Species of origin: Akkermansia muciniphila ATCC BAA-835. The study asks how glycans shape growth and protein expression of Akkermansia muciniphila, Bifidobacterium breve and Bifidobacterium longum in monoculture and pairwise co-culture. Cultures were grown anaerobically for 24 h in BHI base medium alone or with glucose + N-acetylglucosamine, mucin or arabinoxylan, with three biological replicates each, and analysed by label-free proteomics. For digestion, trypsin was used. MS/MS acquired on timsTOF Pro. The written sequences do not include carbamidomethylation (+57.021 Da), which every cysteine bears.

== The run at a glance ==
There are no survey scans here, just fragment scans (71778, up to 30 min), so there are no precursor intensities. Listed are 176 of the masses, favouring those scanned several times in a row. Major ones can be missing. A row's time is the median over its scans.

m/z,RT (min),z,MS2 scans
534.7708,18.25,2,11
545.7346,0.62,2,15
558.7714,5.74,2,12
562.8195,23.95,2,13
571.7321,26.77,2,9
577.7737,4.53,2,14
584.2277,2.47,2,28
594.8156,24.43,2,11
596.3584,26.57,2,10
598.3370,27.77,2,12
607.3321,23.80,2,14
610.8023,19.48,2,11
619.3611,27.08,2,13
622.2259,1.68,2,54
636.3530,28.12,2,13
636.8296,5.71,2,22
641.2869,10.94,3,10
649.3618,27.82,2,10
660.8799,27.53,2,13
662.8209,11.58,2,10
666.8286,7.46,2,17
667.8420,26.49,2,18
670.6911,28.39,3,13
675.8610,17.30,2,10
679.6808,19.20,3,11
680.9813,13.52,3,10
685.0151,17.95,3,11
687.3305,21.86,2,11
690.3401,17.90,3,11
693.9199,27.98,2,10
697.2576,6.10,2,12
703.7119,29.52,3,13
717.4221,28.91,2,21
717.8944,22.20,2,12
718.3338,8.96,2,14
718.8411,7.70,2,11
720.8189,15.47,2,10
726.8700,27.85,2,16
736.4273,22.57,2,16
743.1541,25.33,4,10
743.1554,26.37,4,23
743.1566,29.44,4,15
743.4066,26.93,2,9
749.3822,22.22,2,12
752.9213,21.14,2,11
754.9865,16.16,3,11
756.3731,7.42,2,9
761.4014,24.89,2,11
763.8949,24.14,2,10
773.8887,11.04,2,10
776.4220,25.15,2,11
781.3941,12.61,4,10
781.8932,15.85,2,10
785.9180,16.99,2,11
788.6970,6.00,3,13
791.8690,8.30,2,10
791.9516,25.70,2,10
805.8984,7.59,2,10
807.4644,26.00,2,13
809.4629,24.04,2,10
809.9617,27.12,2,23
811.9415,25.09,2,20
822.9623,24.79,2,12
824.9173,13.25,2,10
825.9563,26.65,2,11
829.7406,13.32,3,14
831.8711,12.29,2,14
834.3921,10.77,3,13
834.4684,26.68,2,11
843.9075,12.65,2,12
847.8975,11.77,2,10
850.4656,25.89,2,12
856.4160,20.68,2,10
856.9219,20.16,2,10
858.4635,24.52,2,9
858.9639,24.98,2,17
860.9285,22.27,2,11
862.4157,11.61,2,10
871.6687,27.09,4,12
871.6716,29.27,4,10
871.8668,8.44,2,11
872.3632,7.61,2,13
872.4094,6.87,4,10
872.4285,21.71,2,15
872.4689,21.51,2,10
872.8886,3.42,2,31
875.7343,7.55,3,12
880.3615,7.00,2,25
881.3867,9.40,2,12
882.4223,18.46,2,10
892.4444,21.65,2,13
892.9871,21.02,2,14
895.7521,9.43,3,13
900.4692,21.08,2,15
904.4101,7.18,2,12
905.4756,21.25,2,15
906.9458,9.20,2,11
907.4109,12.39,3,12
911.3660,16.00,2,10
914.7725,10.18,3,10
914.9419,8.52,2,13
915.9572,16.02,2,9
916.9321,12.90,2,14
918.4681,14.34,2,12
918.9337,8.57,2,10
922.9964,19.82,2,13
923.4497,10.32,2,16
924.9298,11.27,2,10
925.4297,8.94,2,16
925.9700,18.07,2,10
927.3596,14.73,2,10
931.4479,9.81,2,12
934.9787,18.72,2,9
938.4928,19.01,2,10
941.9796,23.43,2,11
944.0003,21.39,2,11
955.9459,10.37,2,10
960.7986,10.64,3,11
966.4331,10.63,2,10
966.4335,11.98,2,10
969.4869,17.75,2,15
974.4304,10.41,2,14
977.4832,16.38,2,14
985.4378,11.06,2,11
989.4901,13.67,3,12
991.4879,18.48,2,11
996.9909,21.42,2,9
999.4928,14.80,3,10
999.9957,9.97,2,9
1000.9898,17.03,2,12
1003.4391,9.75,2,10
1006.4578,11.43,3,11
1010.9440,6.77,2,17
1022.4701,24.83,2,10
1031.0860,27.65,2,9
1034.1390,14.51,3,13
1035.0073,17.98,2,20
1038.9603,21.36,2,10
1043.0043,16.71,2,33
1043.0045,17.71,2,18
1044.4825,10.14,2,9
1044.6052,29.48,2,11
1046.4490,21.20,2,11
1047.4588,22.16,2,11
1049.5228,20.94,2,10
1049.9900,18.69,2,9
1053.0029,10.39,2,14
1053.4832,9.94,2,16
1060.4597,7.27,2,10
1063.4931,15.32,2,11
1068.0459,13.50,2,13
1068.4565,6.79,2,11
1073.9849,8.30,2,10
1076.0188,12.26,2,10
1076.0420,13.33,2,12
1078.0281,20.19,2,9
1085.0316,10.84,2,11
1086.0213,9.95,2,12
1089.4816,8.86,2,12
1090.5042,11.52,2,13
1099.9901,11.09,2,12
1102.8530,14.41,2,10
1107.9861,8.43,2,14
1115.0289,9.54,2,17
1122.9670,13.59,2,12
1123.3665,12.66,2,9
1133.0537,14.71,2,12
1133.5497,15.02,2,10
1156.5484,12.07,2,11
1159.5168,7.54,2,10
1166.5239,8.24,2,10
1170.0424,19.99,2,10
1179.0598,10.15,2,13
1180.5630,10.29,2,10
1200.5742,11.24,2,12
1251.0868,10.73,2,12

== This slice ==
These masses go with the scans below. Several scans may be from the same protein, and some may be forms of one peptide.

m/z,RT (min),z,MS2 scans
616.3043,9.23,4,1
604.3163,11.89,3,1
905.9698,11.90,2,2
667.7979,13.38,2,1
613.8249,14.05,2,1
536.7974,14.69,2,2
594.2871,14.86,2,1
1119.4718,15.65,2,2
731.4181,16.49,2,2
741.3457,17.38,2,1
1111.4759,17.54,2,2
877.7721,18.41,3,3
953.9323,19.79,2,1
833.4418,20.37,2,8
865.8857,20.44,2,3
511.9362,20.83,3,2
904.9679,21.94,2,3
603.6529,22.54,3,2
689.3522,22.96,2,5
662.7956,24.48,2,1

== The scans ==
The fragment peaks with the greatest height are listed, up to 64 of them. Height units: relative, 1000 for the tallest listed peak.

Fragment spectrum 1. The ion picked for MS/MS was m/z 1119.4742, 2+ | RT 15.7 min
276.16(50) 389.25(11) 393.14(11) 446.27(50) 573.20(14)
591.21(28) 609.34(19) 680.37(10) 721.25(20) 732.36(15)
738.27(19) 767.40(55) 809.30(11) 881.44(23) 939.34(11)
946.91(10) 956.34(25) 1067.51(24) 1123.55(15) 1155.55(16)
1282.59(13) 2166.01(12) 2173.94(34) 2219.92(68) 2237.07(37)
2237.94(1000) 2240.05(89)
Call: TNMDEFAM[Oxidation]GASGENSAYGITR [confident, 99%]
Peak annotations: y2 276.16 | y3 389.25 | y4 446.27 | b5-H2O 573.20 | b5 591.21 | y5 609.34 | y6 680.37 | b6-NH3 721.25 | b6 738.27 | y7 767.40 | b7 809.30 | y8 881.44 | b8 956.34 | y10 1067.51 | y13 1282.59 | parent 2237.94

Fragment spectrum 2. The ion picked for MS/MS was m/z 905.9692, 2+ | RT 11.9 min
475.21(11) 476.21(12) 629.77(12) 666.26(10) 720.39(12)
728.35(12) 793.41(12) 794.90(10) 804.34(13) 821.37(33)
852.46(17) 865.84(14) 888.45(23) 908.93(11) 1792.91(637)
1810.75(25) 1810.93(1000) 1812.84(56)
Call: QPAGHCGIVGLKPTYGR [tentative, 60%]
Peak annotations: y13-H2O 2+ 720.39 | y15 2+ 793.41 | b8-NH3 804.34 | b8 821.37 | parent 1810.93

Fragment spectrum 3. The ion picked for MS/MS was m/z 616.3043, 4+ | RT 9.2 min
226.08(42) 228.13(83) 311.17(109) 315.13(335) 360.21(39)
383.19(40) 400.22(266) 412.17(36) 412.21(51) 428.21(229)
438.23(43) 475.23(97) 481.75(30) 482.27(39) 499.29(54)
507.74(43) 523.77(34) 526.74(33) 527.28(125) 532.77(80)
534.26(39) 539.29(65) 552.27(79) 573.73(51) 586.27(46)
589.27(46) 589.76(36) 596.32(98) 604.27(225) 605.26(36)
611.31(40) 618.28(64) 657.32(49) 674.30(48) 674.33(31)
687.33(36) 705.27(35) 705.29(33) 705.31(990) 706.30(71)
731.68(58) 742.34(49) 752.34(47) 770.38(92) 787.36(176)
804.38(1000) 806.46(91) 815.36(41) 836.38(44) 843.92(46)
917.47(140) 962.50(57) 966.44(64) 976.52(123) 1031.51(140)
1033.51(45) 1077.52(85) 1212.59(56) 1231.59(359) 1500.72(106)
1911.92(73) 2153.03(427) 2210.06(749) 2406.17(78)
Call: unidentified
Some peaks fit a peptide that may have been co-isolated: AENIVTEDGQR (2+, m/z 616.30): b3 315.13 | b4 428.21 | y4 475.23 | b5 527.28 | y5 604.27 | y6 705.31 | y7 804.38 | y8 917.47 | y9 1031.51

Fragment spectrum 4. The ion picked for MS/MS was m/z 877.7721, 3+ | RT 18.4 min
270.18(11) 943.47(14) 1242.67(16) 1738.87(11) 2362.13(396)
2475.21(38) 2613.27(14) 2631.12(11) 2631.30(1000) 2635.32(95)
Call: VGIPSEYFTSGNHPGISEAVQNTVK [tentative, 60%]
Peak annotations: b3 270.18 | y18 2+ 943.47 | y12 1242.67 | y17 1738.87 | y22 2362.13 | y23 2475.21 | parent 2631.30

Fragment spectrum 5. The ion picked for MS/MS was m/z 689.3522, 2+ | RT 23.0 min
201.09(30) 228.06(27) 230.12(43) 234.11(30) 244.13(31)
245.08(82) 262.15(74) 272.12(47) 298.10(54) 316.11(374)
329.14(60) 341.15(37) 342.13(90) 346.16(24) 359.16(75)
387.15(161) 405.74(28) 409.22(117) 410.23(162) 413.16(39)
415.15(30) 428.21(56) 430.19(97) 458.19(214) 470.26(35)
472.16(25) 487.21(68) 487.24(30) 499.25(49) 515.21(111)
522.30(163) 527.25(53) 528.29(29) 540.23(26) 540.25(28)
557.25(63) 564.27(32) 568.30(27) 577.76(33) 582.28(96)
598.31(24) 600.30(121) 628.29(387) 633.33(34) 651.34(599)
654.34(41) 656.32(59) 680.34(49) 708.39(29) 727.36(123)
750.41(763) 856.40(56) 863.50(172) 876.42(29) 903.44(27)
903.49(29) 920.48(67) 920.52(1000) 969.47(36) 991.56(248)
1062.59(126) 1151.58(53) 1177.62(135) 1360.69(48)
Call: AEDAAGLVELFSR [confident, 99%]
Peak annotations: b2 201.09 | y2 262.15 | b3-H2O 298.10 | b3 316.11 | b4 387.15 | y3 409.22 | a5 430.19 | b5 458.19 | a6 487.21 | b6 515.21 | y4 522.30 | a7 600.30 | b7 628.29 | y5-H2O 633.33 | y5 651.34 | parent-H2O 2+ 680.34 | b8 727.36 | y6 750.41 | b9 856.40 | y7 863.50 | y8-NH3 903.49 | y8 920.52 | y9 991.56 | y10 1062.59 | y11 1177.62

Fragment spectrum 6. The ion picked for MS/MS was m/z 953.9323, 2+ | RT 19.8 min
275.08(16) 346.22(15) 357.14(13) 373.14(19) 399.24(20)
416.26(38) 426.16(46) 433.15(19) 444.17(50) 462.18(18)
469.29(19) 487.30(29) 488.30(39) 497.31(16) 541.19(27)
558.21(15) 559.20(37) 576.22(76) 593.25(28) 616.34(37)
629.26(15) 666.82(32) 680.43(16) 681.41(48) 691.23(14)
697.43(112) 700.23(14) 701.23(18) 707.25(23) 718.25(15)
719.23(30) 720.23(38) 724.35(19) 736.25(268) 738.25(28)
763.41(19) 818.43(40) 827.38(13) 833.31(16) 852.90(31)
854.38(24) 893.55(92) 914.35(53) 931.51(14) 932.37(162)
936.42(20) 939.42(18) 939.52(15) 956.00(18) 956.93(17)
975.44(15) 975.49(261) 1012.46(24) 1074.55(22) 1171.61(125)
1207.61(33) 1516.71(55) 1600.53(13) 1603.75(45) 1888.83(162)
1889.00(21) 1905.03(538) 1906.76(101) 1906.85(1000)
Call: DSTSANCPVPDFEAALGR [confident, 99%]
Peak annotations: b4-H2O 373.14 | y4 416.26 | internal-SANC 433.15 | b5-H2O 444.17 | b5 462.18 | y5 487.30 | b6-NH3 559.20 | b6 576.22 | y6 616.34 | b7-H2O 718.25 | b7-NH3 719.23 | b7 736.25 | y7 763.41 | b8 833.31 | y16 2+ 852.90 | b9 932.37 | y9 975.49 | y10 1074.55 | y11 1171.61 | y14 1516.71 | y15 1603.75 | parent 1906.85

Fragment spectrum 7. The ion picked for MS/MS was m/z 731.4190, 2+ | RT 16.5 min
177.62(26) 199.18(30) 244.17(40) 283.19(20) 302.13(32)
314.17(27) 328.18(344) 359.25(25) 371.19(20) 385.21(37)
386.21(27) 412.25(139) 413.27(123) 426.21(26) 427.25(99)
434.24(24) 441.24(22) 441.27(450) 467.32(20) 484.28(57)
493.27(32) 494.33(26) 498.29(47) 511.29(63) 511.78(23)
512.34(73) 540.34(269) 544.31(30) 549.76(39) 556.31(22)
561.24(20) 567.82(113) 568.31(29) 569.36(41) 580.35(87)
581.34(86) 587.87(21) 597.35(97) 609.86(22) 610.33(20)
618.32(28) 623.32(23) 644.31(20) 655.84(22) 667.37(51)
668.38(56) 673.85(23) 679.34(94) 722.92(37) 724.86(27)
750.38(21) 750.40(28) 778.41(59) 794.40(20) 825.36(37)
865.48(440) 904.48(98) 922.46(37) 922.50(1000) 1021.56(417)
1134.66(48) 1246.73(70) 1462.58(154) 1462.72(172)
Call: VDIIVGPTSPAPAPK [confident, 99%]
Peak annotations: y2 244.17 | b3 328.18 | y4 412.25 | a4 413.27 | b4 441.27 | y11 2+ 511.29 | a5 512.34 | b5 540.34 | y12 2+ 567.82 | a6 569.36 | y6 580.35 | b6 597.35 | y7 667.37 | y8-H2O 750.40 | y9 865.48 | y10-H2O 904.48 | y10 922.50 | y11 1021.56 | y12 1134.66

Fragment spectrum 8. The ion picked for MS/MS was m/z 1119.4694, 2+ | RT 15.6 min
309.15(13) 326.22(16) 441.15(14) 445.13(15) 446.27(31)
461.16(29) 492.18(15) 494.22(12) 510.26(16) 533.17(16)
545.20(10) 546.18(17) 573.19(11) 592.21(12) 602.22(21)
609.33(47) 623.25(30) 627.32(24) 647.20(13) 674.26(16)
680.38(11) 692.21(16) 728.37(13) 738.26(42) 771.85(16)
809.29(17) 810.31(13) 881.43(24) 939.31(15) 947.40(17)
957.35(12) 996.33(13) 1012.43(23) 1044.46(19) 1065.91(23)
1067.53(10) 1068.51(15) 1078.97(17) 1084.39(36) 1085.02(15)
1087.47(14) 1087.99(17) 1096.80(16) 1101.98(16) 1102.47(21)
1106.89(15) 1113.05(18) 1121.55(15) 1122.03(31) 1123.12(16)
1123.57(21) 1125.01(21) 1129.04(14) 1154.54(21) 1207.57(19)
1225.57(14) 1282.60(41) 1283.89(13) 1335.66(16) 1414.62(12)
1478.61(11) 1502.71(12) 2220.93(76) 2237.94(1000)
Same precursor as scan 1 and at about the same time. Shared peaks include scan 1's b6, y4, y5, y6, y8, y10 and y13.
Call: TNMDEFAM[Oxidation]GASGENSAYGITR [fairly confident, 90%]
Peak annotations: b4-NH3 445.13 | y4 446.27 | b5-H2O 573.19 | y5 609.33 | y6 680.38 | b6 738.26 | y8 881.43 | b8-NH3 939.31 | b9-NH3 996.33 | y10 1067.53 | b10 1084.39 | parent-CH4SO 2+ 1087.47 | y11 1154.54 | y12-H2O 1207.57 | y12 1225.57 | y13 1282.60 | parent 2237.94

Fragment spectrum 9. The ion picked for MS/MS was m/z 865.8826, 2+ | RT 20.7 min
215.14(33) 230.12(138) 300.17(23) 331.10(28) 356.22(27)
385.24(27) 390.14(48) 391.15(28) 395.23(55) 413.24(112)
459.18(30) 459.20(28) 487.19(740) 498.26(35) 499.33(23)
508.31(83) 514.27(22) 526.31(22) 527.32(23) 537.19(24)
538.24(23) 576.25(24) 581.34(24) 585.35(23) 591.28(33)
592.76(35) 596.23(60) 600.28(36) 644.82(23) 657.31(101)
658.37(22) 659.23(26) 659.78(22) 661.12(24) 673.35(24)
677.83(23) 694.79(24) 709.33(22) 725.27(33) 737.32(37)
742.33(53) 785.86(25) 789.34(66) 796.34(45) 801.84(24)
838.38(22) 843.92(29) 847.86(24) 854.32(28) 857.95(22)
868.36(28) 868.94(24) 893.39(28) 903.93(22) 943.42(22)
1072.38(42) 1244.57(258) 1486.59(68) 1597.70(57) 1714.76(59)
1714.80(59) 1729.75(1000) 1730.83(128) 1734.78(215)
Call: GGTDGAHLSFMGLPCPN [confident, 99%]
Peak annotations: y2 230.12 | y3 390.14 | b6 459.18 | y4 487.19 | b7 596.23 | y5 600.28 | y6 657.31 | b8 709.33 | b15-H2O 2+ 742.33 | b9 796.34 | b10 943.42 | b13 1244.57

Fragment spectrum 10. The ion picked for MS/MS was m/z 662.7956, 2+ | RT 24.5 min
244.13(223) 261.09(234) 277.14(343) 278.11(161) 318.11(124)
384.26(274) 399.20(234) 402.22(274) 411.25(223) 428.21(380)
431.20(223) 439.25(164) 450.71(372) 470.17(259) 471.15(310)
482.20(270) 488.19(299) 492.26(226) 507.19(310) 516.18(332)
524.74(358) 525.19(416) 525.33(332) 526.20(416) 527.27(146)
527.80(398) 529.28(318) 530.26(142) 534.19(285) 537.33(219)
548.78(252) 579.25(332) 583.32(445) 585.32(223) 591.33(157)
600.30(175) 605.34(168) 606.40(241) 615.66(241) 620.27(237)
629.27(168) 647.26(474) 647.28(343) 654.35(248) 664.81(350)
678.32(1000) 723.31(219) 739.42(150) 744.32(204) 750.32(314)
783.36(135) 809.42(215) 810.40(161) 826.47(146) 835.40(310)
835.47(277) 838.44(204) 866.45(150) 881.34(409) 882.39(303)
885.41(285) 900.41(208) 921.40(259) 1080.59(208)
Call: ESGMELPVGFQM [confident, 99%]
Peak annotations: y2-NH3 261.09 | y2 278.11 | internal-GME 318.11 | internal-GMEL 431.20 | internal-ELPV 439.25 | y4 482.20 | b5-H2O 516.18 | internal-PVGFQ 529.28 | b5 534.19 | b6-H2O 629.27 | b6 647.28 | y6 678.32 | b7 744.32 | b9-H2O 882.39 | b9 900.41

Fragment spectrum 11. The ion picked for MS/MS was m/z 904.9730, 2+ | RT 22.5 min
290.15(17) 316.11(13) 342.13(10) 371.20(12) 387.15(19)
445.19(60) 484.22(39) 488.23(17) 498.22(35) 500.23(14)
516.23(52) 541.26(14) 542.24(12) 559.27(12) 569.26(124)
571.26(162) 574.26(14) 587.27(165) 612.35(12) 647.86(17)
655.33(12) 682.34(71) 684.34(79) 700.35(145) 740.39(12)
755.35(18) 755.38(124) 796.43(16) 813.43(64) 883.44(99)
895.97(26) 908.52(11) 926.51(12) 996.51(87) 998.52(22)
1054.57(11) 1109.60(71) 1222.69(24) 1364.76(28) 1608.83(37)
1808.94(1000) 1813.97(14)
Call: TVEDAAILLQAISGHDR [confident, 99%]
Peak annotations: y2 290.15 | internal-EDAA 387.15 | b4 445.19 | y4 484.22 | b5-H2O 498.22 | b5 516.23 | a6 559.27 | b6-H2O 569.26 | y5 571.26 | b6 587.27 | b7-H2O 682.34 | y6 684.34 | b7 700.35 | y14 2+ 740.39 | y7 755.38 | b8 813.43 | y8 883.44 | parent-H2O 2+ 895.97 | b9-H2O 908.52 | b9 926.51 | y9 996.51 | b10 1054.57 | y10 1109.60 | y11 1222.69 | y13 1364.76 | y15 1608.83 | parent 1808.94

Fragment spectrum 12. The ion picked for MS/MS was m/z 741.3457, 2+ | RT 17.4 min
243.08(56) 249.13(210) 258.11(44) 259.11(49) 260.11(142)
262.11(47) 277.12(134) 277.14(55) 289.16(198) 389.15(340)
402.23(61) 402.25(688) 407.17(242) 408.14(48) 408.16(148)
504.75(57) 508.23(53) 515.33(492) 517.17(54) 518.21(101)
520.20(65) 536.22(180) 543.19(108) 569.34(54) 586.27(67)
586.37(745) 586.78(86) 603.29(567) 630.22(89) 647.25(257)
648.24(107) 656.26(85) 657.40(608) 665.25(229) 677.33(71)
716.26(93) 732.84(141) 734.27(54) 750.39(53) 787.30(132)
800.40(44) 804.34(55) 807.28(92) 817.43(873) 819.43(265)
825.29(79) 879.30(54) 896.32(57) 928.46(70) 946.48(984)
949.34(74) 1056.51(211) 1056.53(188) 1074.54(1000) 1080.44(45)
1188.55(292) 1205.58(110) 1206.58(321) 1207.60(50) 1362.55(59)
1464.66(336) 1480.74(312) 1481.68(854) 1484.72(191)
Call: EFMQECAALLNR [confident, 99%]
Peak annotations: a2 249.13 | b2-H2O 259.11 | b2 277.12 | y2 289.16 | internal-MQE 389.15 | y3 402.25 | internal-FMQ 407.17 | b3 408.16 | y4 515.33 | b4-H2O 518.21 | b4 536.22 | y5-NH3 569.34 | y5 586.37 | y10 2+ 603.29 | b5-H2O 647.25 | b5-NH3 648.24 | y6 657.40 | b5 665.25 | parent-NH3 2+ 732.84 | y7-NH3 800.40 | b6-H2O 807.28 | y7 817.43 | b6 825.29 | b7-NH3 879.30 | b7 896.32 | y8-H2O 928.46 | y8 946.48 | y9-H2O 1056.53 | y9 1074.54 | b9 1080.44 | y10-NH3 1188.55 | y10 1205.58 | parent 1481.68

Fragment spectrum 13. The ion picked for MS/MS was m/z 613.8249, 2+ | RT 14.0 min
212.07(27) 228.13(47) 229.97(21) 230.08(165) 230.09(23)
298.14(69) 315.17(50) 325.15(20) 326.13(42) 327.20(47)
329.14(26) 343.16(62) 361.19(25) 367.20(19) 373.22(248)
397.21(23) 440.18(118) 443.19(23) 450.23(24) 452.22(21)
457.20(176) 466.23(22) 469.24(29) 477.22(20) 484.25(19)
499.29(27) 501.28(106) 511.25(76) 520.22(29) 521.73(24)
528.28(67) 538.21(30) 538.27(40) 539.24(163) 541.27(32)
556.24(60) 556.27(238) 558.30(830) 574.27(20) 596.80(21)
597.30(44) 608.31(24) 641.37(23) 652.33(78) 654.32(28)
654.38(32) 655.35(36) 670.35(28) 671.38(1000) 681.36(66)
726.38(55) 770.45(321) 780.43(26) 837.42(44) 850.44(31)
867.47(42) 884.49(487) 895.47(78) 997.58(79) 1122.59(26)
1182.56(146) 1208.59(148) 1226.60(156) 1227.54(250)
Call: DNINVLGQPTR [confident, 99%]
Peak annotations: b2-H2O 212.07 | internal-NI 228.13 | b2 230.08 | a3 315.17 | b3-H2O 325.15 | b3-NH3 326.13 | internal-INV 327.20 | b3 343.16 | y3 373.22 | b4-NH3 440.18 | b4 457.20 | y4-NH3 484.25 | y9 2+ 499.29 | y4 501.28 | a5 528.28 | b5-H2O 538.27 | b5-NH3 539.24 | y5-NH3 541.27 | b5 556.27 | y5 558.30 | b6-NH3 652.33 | y6 671.38 | b7 726.38 | y7 770.45 | b8-NH3 837.42 | y8-NH3 867.47 | y8 884.49 | y9 997.58

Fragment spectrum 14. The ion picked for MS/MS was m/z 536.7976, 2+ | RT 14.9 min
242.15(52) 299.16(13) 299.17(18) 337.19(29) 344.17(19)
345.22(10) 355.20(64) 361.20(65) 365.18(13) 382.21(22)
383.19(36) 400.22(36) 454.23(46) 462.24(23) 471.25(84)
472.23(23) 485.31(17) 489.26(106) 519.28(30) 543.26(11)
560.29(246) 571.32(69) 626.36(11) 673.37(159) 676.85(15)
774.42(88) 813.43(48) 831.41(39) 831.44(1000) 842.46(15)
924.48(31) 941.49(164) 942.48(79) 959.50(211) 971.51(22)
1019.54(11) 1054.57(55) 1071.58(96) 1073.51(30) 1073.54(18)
Call: IQGTLAQWR [confident, 99%]
Peak annotations: b2 242.15 | b3 299.17 | y2-NH3 344.17 | y2 361.20 | b4-H2O 382.21 | b4-NH3 383.19 | b4 400.22 | y8-H2O 2+ 471.25 | y3-NH3 472.23 | y3 489.26 | y4-NH3 543.26 | y4 560.29 | y5 673.37 | y6 774.42 | y7-H2O 813.43 | y7 831.44 | y8-H2O 941.49 | y8-NH3 942.48 | y8 959.50

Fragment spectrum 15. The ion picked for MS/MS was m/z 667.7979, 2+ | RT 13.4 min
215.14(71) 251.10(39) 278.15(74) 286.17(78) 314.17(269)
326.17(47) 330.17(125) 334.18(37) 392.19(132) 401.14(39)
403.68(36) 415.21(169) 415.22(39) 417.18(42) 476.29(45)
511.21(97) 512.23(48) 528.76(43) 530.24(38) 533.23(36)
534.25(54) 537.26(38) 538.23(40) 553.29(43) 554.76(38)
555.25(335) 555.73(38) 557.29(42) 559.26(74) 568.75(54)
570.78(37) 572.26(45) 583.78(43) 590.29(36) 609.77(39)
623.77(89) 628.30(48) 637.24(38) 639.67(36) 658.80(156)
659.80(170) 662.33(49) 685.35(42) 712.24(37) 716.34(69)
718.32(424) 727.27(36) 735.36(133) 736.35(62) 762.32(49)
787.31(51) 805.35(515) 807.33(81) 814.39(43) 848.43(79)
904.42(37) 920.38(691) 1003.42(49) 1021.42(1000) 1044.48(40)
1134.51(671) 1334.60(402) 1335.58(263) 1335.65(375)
Call: AEITDSYYNMK [confident, 99%]
Peak annotations: internal-IT 215.14 | internal-SY 251.10 | y2 278.15 | a3 286.17 | b3 314.17 | internal-ITD 330.17 | y3 392.19 | b4 415.21 | y8 2+ 511.21 | b5-H2O 512.23 | b5 530.24 | y4-NH3 538.23 | y4 555.25 | parent-H2O 2+ 658.80 | y5 718.32 | b7-H2O 762.32 | y6 805.35 | y7 920.38 | y8-H2O 1003.42 | y8 1021.42 | y9 1134.51

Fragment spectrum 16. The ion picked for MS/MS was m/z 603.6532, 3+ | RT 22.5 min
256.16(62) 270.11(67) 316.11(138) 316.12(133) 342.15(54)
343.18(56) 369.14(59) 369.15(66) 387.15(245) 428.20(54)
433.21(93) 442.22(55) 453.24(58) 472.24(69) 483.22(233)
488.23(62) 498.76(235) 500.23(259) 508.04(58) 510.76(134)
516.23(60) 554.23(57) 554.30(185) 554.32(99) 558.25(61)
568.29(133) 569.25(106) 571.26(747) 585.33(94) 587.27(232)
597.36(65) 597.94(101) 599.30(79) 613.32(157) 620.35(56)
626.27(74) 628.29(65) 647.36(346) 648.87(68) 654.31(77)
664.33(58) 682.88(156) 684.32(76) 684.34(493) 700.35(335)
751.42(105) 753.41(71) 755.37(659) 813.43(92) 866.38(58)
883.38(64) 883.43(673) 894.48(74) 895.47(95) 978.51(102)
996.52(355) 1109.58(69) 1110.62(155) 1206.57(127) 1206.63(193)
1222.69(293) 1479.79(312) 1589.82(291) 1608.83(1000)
Same neutral mass as scan 11, in a different charge state and at about the same time. Recurring here: that scan's b8, y5, y6, y7, y8, y9, y11 and y15.
Call: TVEDAAILLQAISGHDR [confident, 99%]
Peak annotations: internal-AAI 256.16 | internal-EDAA 387.15 | y8-H2O 2+ 433.21 | y8 2+ 442.22 | a5 488.23 | y9 2+ 498.76 | b5 516.23 | y5-NH3 554.23 | b6-H2O 569.25 | y5 571.26 | b6 587.27 | y12 2+ 647.36 | y13 2+ 682.88 | y6 684.34 | b7 700.35 | y7 755.37 | b8 813.43 | y8 883.43 | y9-H2O 978.51 | y9 996.52 | y11 1222.69 | y14 1479.79 | y15 1608.83

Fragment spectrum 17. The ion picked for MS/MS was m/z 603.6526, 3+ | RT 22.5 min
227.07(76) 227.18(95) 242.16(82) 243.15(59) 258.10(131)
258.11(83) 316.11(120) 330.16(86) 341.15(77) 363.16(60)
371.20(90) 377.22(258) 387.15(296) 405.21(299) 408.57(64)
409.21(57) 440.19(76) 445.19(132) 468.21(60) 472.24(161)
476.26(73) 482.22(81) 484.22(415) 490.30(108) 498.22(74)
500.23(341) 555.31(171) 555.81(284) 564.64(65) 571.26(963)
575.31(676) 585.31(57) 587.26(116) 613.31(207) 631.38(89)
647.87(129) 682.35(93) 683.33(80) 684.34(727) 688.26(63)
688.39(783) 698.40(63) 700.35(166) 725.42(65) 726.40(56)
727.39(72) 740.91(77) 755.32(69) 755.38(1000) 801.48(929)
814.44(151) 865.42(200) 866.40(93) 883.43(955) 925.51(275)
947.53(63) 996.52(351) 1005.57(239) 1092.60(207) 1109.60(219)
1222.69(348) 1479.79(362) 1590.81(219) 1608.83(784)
Same precursor as scan 16 and at about the same time. Shared peaks include that scan's y5, y6, y7, y8, y9, y11, y14 and y15.
Call: TVEDAAILLQAISGHDR [confident, 99%]
Peak annotations: internal-IL 227.18 | internal-EDA 316.11 | b3 330.16 | b4 445.19 | y4 484.22 | b5-H2O 498.22 | y10 2+ 555.31 | y5 571.26 | b6 587.26 | b7-H2O 682.35 | y6 684.34 | b7 700.35 | y7 755.38 | y8-H2O 865.42 | y8-NH3 866.40 | y8 883.43 | y9 996.52 | y10 1109.60 | y11 1222.69 | y14 1479.79 | y15-H2O 1590.81 | y15 1608.83
Further peaks fit a co-eluting peptide: LSGFILSEIAR (2+, m/z 603.35): b4 405.21 | y5 575.31 | b6 631.38 | y6 688.39 | y7 801.48 | y9 1005.57 | y10 1092.60

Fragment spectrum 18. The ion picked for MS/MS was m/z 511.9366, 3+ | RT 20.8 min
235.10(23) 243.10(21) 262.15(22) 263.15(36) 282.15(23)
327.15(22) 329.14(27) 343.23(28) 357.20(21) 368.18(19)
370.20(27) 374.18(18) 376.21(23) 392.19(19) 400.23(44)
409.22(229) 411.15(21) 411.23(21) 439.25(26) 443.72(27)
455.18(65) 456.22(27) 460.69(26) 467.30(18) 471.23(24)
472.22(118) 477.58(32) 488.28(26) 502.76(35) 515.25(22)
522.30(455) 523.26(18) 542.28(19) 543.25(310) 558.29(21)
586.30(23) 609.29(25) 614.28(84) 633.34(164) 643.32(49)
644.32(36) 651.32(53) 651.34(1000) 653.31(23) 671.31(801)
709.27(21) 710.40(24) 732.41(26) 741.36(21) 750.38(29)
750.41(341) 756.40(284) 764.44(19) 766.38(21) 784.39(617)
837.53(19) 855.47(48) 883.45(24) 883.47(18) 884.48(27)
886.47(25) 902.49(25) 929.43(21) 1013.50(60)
Against scan 5, the neutral mass is about 156.10 Da heavier. Recurring here: that scan's y2, y3, y4, y5 and y6. Shifted by that mass: scan 5's b3 to 472.22 (b4 here), b4 to 543.25 (b5 here), b5 to 614.28 (b6 here), b6 to 671.31 (b7 here), b7 to 784.39 (b8 here).
Call: RAEDAAGLVELFSR [confident, 99%]
Peak annotations: y2 262.15 | b7-H2O 2+ 327.15 | y3-NH3 392.19 | y3 409.22 | b4-NH3 455.18 | b4 472.22 | a5 515.25 | y4 522.30 | b5 543.25 | a6 586.30 | b6 614.28 | y5-H2O 633.34 | y5 651.34 | b7-H2O 653.31 | b7 671.31 | y6-H2O 732.41 | y6 750.41 | a8 756.40 | b8-H2O 766.38 | b8 784.39 | a9 855.47 | b9 883.47 | y8-H2O 902.49

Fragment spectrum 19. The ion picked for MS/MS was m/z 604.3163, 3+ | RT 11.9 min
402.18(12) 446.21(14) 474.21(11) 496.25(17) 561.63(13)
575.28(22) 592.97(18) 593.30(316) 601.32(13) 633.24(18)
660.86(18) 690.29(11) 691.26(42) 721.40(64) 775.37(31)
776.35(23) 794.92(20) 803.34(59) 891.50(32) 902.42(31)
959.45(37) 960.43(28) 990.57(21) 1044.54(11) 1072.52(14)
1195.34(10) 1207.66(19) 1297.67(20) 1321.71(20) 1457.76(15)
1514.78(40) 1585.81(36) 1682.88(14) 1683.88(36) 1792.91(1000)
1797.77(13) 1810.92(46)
Call: QPAGHCGIVGLKPTYGR [confident, 99%]
Peak annotations: b8-H2O 2+ 402.18 | b5-NH3 474.21 | y4 496.25 | y16 3+ 561.63 | y5 593.30 | y12 2+ 660.86 | b7-H2O 690.29 | b7-NH3 691.26 | y6 721.40 | y8 891.50 | b9-H2O 902.42 | b10-H2O 959.45 | b10-NH3 960.43 | y9 990.57 | b11-H2O 1072.52 | b13-H2O 1297.67 | y13 1457.76 | y14 1514.78 | y15 1585.81 | y16 1682.88 | parent 1810.92

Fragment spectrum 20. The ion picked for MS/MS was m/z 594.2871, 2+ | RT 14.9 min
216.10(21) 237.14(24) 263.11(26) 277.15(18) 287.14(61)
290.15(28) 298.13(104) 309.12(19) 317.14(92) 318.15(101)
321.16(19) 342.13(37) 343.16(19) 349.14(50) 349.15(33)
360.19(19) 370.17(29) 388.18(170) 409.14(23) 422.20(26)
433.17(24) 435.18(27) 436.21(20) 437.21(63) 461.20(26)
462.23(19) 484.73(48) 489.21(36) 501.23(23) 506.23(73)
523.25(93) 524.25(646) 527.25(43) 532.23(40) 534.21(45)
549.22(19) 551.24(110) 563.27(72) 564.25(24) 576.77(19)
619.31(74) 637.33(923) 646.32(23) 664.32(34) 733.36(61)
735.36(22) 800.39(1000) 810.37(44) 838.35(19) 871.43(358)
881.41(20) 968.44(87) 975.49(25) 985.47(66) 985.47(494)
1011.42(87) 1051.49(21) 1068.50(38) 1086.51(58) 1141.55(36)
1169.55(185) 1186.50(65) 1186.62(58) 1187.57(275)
Call: TTNAYISFDR [confident, 99%]
Peak annotations: internal-TN 216.10 | internal-YI 277.15 | internal-TNA 287.14 | y2 290.15 | b3 317.14 | internal-NAY 349.15 | b4-H2O 370.17 | b4 388.18 | y3 437.21 | internal-NAYI 462.23 | y8-NH3 2+ 484.73 | y4-H2O 506.23 | a5 523.25 | y4 524.25 | b5-NH3 534.21 | b5 551.24 | y5-H2O 619.31 | y5 637.33 | b6-H2O 646.32 | b6 664.32 | y6 800.39 | y7 871.43 | b8-NH3 881.41 | y8-NH3 968.44 | y8 985.47 | y9-H2O 1068.50 | y9 1086.51 | parent 1187.57

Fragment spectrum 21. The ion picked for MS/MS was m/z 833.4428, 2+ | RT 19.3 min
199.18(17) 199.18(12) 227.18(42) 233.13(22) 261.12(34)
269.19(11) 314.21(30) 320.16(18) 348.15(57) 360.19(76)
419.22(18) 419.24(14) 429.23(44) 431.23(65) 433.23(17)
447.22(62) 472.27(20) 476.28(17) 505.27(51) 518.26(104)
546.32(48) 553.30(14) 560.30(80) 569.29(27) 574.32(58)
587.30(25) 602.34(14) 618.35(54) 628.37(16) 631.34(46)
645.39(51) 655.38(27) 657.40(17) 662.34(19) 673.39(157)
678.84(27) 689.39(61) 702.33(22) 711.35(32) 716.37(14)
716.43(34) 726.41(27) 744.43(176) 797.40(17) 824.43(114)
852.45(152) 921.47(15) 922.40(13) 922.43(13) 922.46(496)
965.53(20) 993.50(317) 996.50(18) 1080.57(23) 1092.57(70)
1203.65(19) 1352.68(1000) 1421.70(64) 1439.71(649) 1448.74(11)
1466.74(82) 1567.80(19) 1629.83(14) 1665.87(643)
Call: LLSPYVAPYDATSIR [confident, 99%]
Peak annotations: a2 199.18 | b2 227.18 | internal-PY-CO 233.13 | internal-PY 261.12 | b3 314.21 | internal-SPY 348.15 | internal-PYV 360.19 | internal-PYVA 431.23 | internal-SPYV 447.22 | y4 476.28 | b5 574.32 | a6 645.39 | b6-H2O 655.38 | y6 662.34 | b6 673.39 | y13-H2O 2+ 711.35 | a7 716.43 | b7-H2O 726.41 | b7 744.43 | y8 922.46 | y9 993.50 | y10 1092.57 | y12 1352.68 | y13-H2O 1421.70 | y13 1439.71 | parent 1665.87
Further peaks fit a co-eluting peptide: VTIDGTDIYALSATAR (2+, m/z 833.93): b4 429.23 | y5 505.27 | b6 587.30 | y6 618.35 | y7 689.39 | b7 702.33 | y8 852.45 | y9 965.53 | y10 1080.57 | y14 1466.74 | y15 1567.80

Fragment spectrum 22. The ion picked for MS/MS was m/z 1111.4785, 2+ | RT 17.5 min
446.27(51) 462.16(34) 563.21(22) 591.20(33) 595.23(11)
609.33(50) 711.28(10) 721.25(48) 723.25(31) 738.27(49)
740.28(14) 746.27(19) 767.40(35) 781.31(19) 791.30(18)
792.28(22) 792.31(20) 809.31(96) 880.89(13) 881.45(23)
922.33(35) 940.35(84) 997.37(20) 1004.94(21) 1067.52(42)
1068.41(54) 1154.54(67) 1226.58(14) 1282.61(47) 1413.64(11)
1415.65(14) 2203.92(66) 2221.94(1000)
Compared with scan 8, this peptide measures about 15.98 Da lighter. Recurring here: scan 8's b6, y4, y5, y8, y10, y11 and y13. Moved by the same mass: that scan's b10 to 1068.41.
Call: TNMDEFAMGASGENSAYGITR [confident, 99%]
Peak annotations: y4 446.27 | b4 462.16 | a5 563.21 | b5 591.20 | y5 609.33 | b6-NH3 721.25 | b6 738.27 | y7 767.40 | a7 781.31 | b7-H2O 791.30 | b7-NH3 792.28 | b7 809.31 | y17 2+ 880.89 | y8 881.45 | b8-H2O 922.33 | b8 940.35 | b9 997.37 | y10 1067.52 | b10 1068.41 | y11 1154.54 | y13 1282.61 | y14 1413.64 | parent 2221.94

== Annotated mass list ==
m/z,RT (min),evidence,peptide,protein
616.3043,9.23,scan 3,not assigned,-
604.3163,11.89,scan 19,QPAGHCGIVGLKPTYGR,gatA
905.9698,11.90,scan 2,QPAGHCGIVGLKPTYGR (uncertain),"gatA, if the peptide is right"
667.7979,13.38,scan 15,AEITDSYYNMK,pepT
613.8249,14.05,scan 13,DNINVLGQPTR,gatA
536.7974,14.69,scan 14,IQGTLAQWR,gatA
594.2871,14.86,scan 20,TTNAYISFDR,gatA
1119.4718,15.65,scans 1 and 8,TNMDEFAM[Oxidation]GASGENSAYGITR,gatA
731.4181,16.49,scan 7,VDIIVGPTSPAPAPK,gatA
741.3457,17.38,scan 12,EFMQECAALLNR,pepT
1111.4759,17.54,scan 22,TNMDEFAMGASGENSAYGITR,gatA
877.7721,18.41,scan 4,VGIPSEYFTSGNHPGISEAVQNTVK (uncertain),"gatA, if the peptide is right"
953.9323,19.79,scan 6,DSTSANCPVPDFEAALGR,gatA
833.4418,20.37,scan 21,LLSPYVAPYDATSIR,gatA
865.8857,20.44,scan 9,GGTDGAHLSFMGLPCPN,pepT
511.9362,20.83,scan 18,RAEDAAGLVELFSR,gatA
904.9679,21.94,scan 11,TVEDAAILLQAISGHDR,gatA
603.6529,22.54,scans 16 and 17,TVEDAAILLQAISGHDR,gatA
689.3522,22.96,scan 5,AEDAAGLVELFSR,gatA
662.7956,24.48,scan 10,ESGMELPVGFQM,gatA

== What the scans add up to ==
- Scans 1, 5, 6, 7, 8, 10, 11, 13, 14, 16, 17, 18, 19, 20, 21 and 22: 12 peptides of Glutamyl-tRNA(Gln) amidotransferase subunit A (gatA, B2UMP4). These scans cover residues 4-12, 38-47, 72-82, 87-101, 114-134, 173-189, 211-227, 229-246, 324-337, 388-402 and 440-451 of its 470 residues. Scans 2 and 4 may belong here too.
- Scans 9, 12 and 15: 3 peptides of Peptidase T (pepT, B2UNN9). These scans cover residues 295-306, 315-325 and 356-372 of its 417 residues.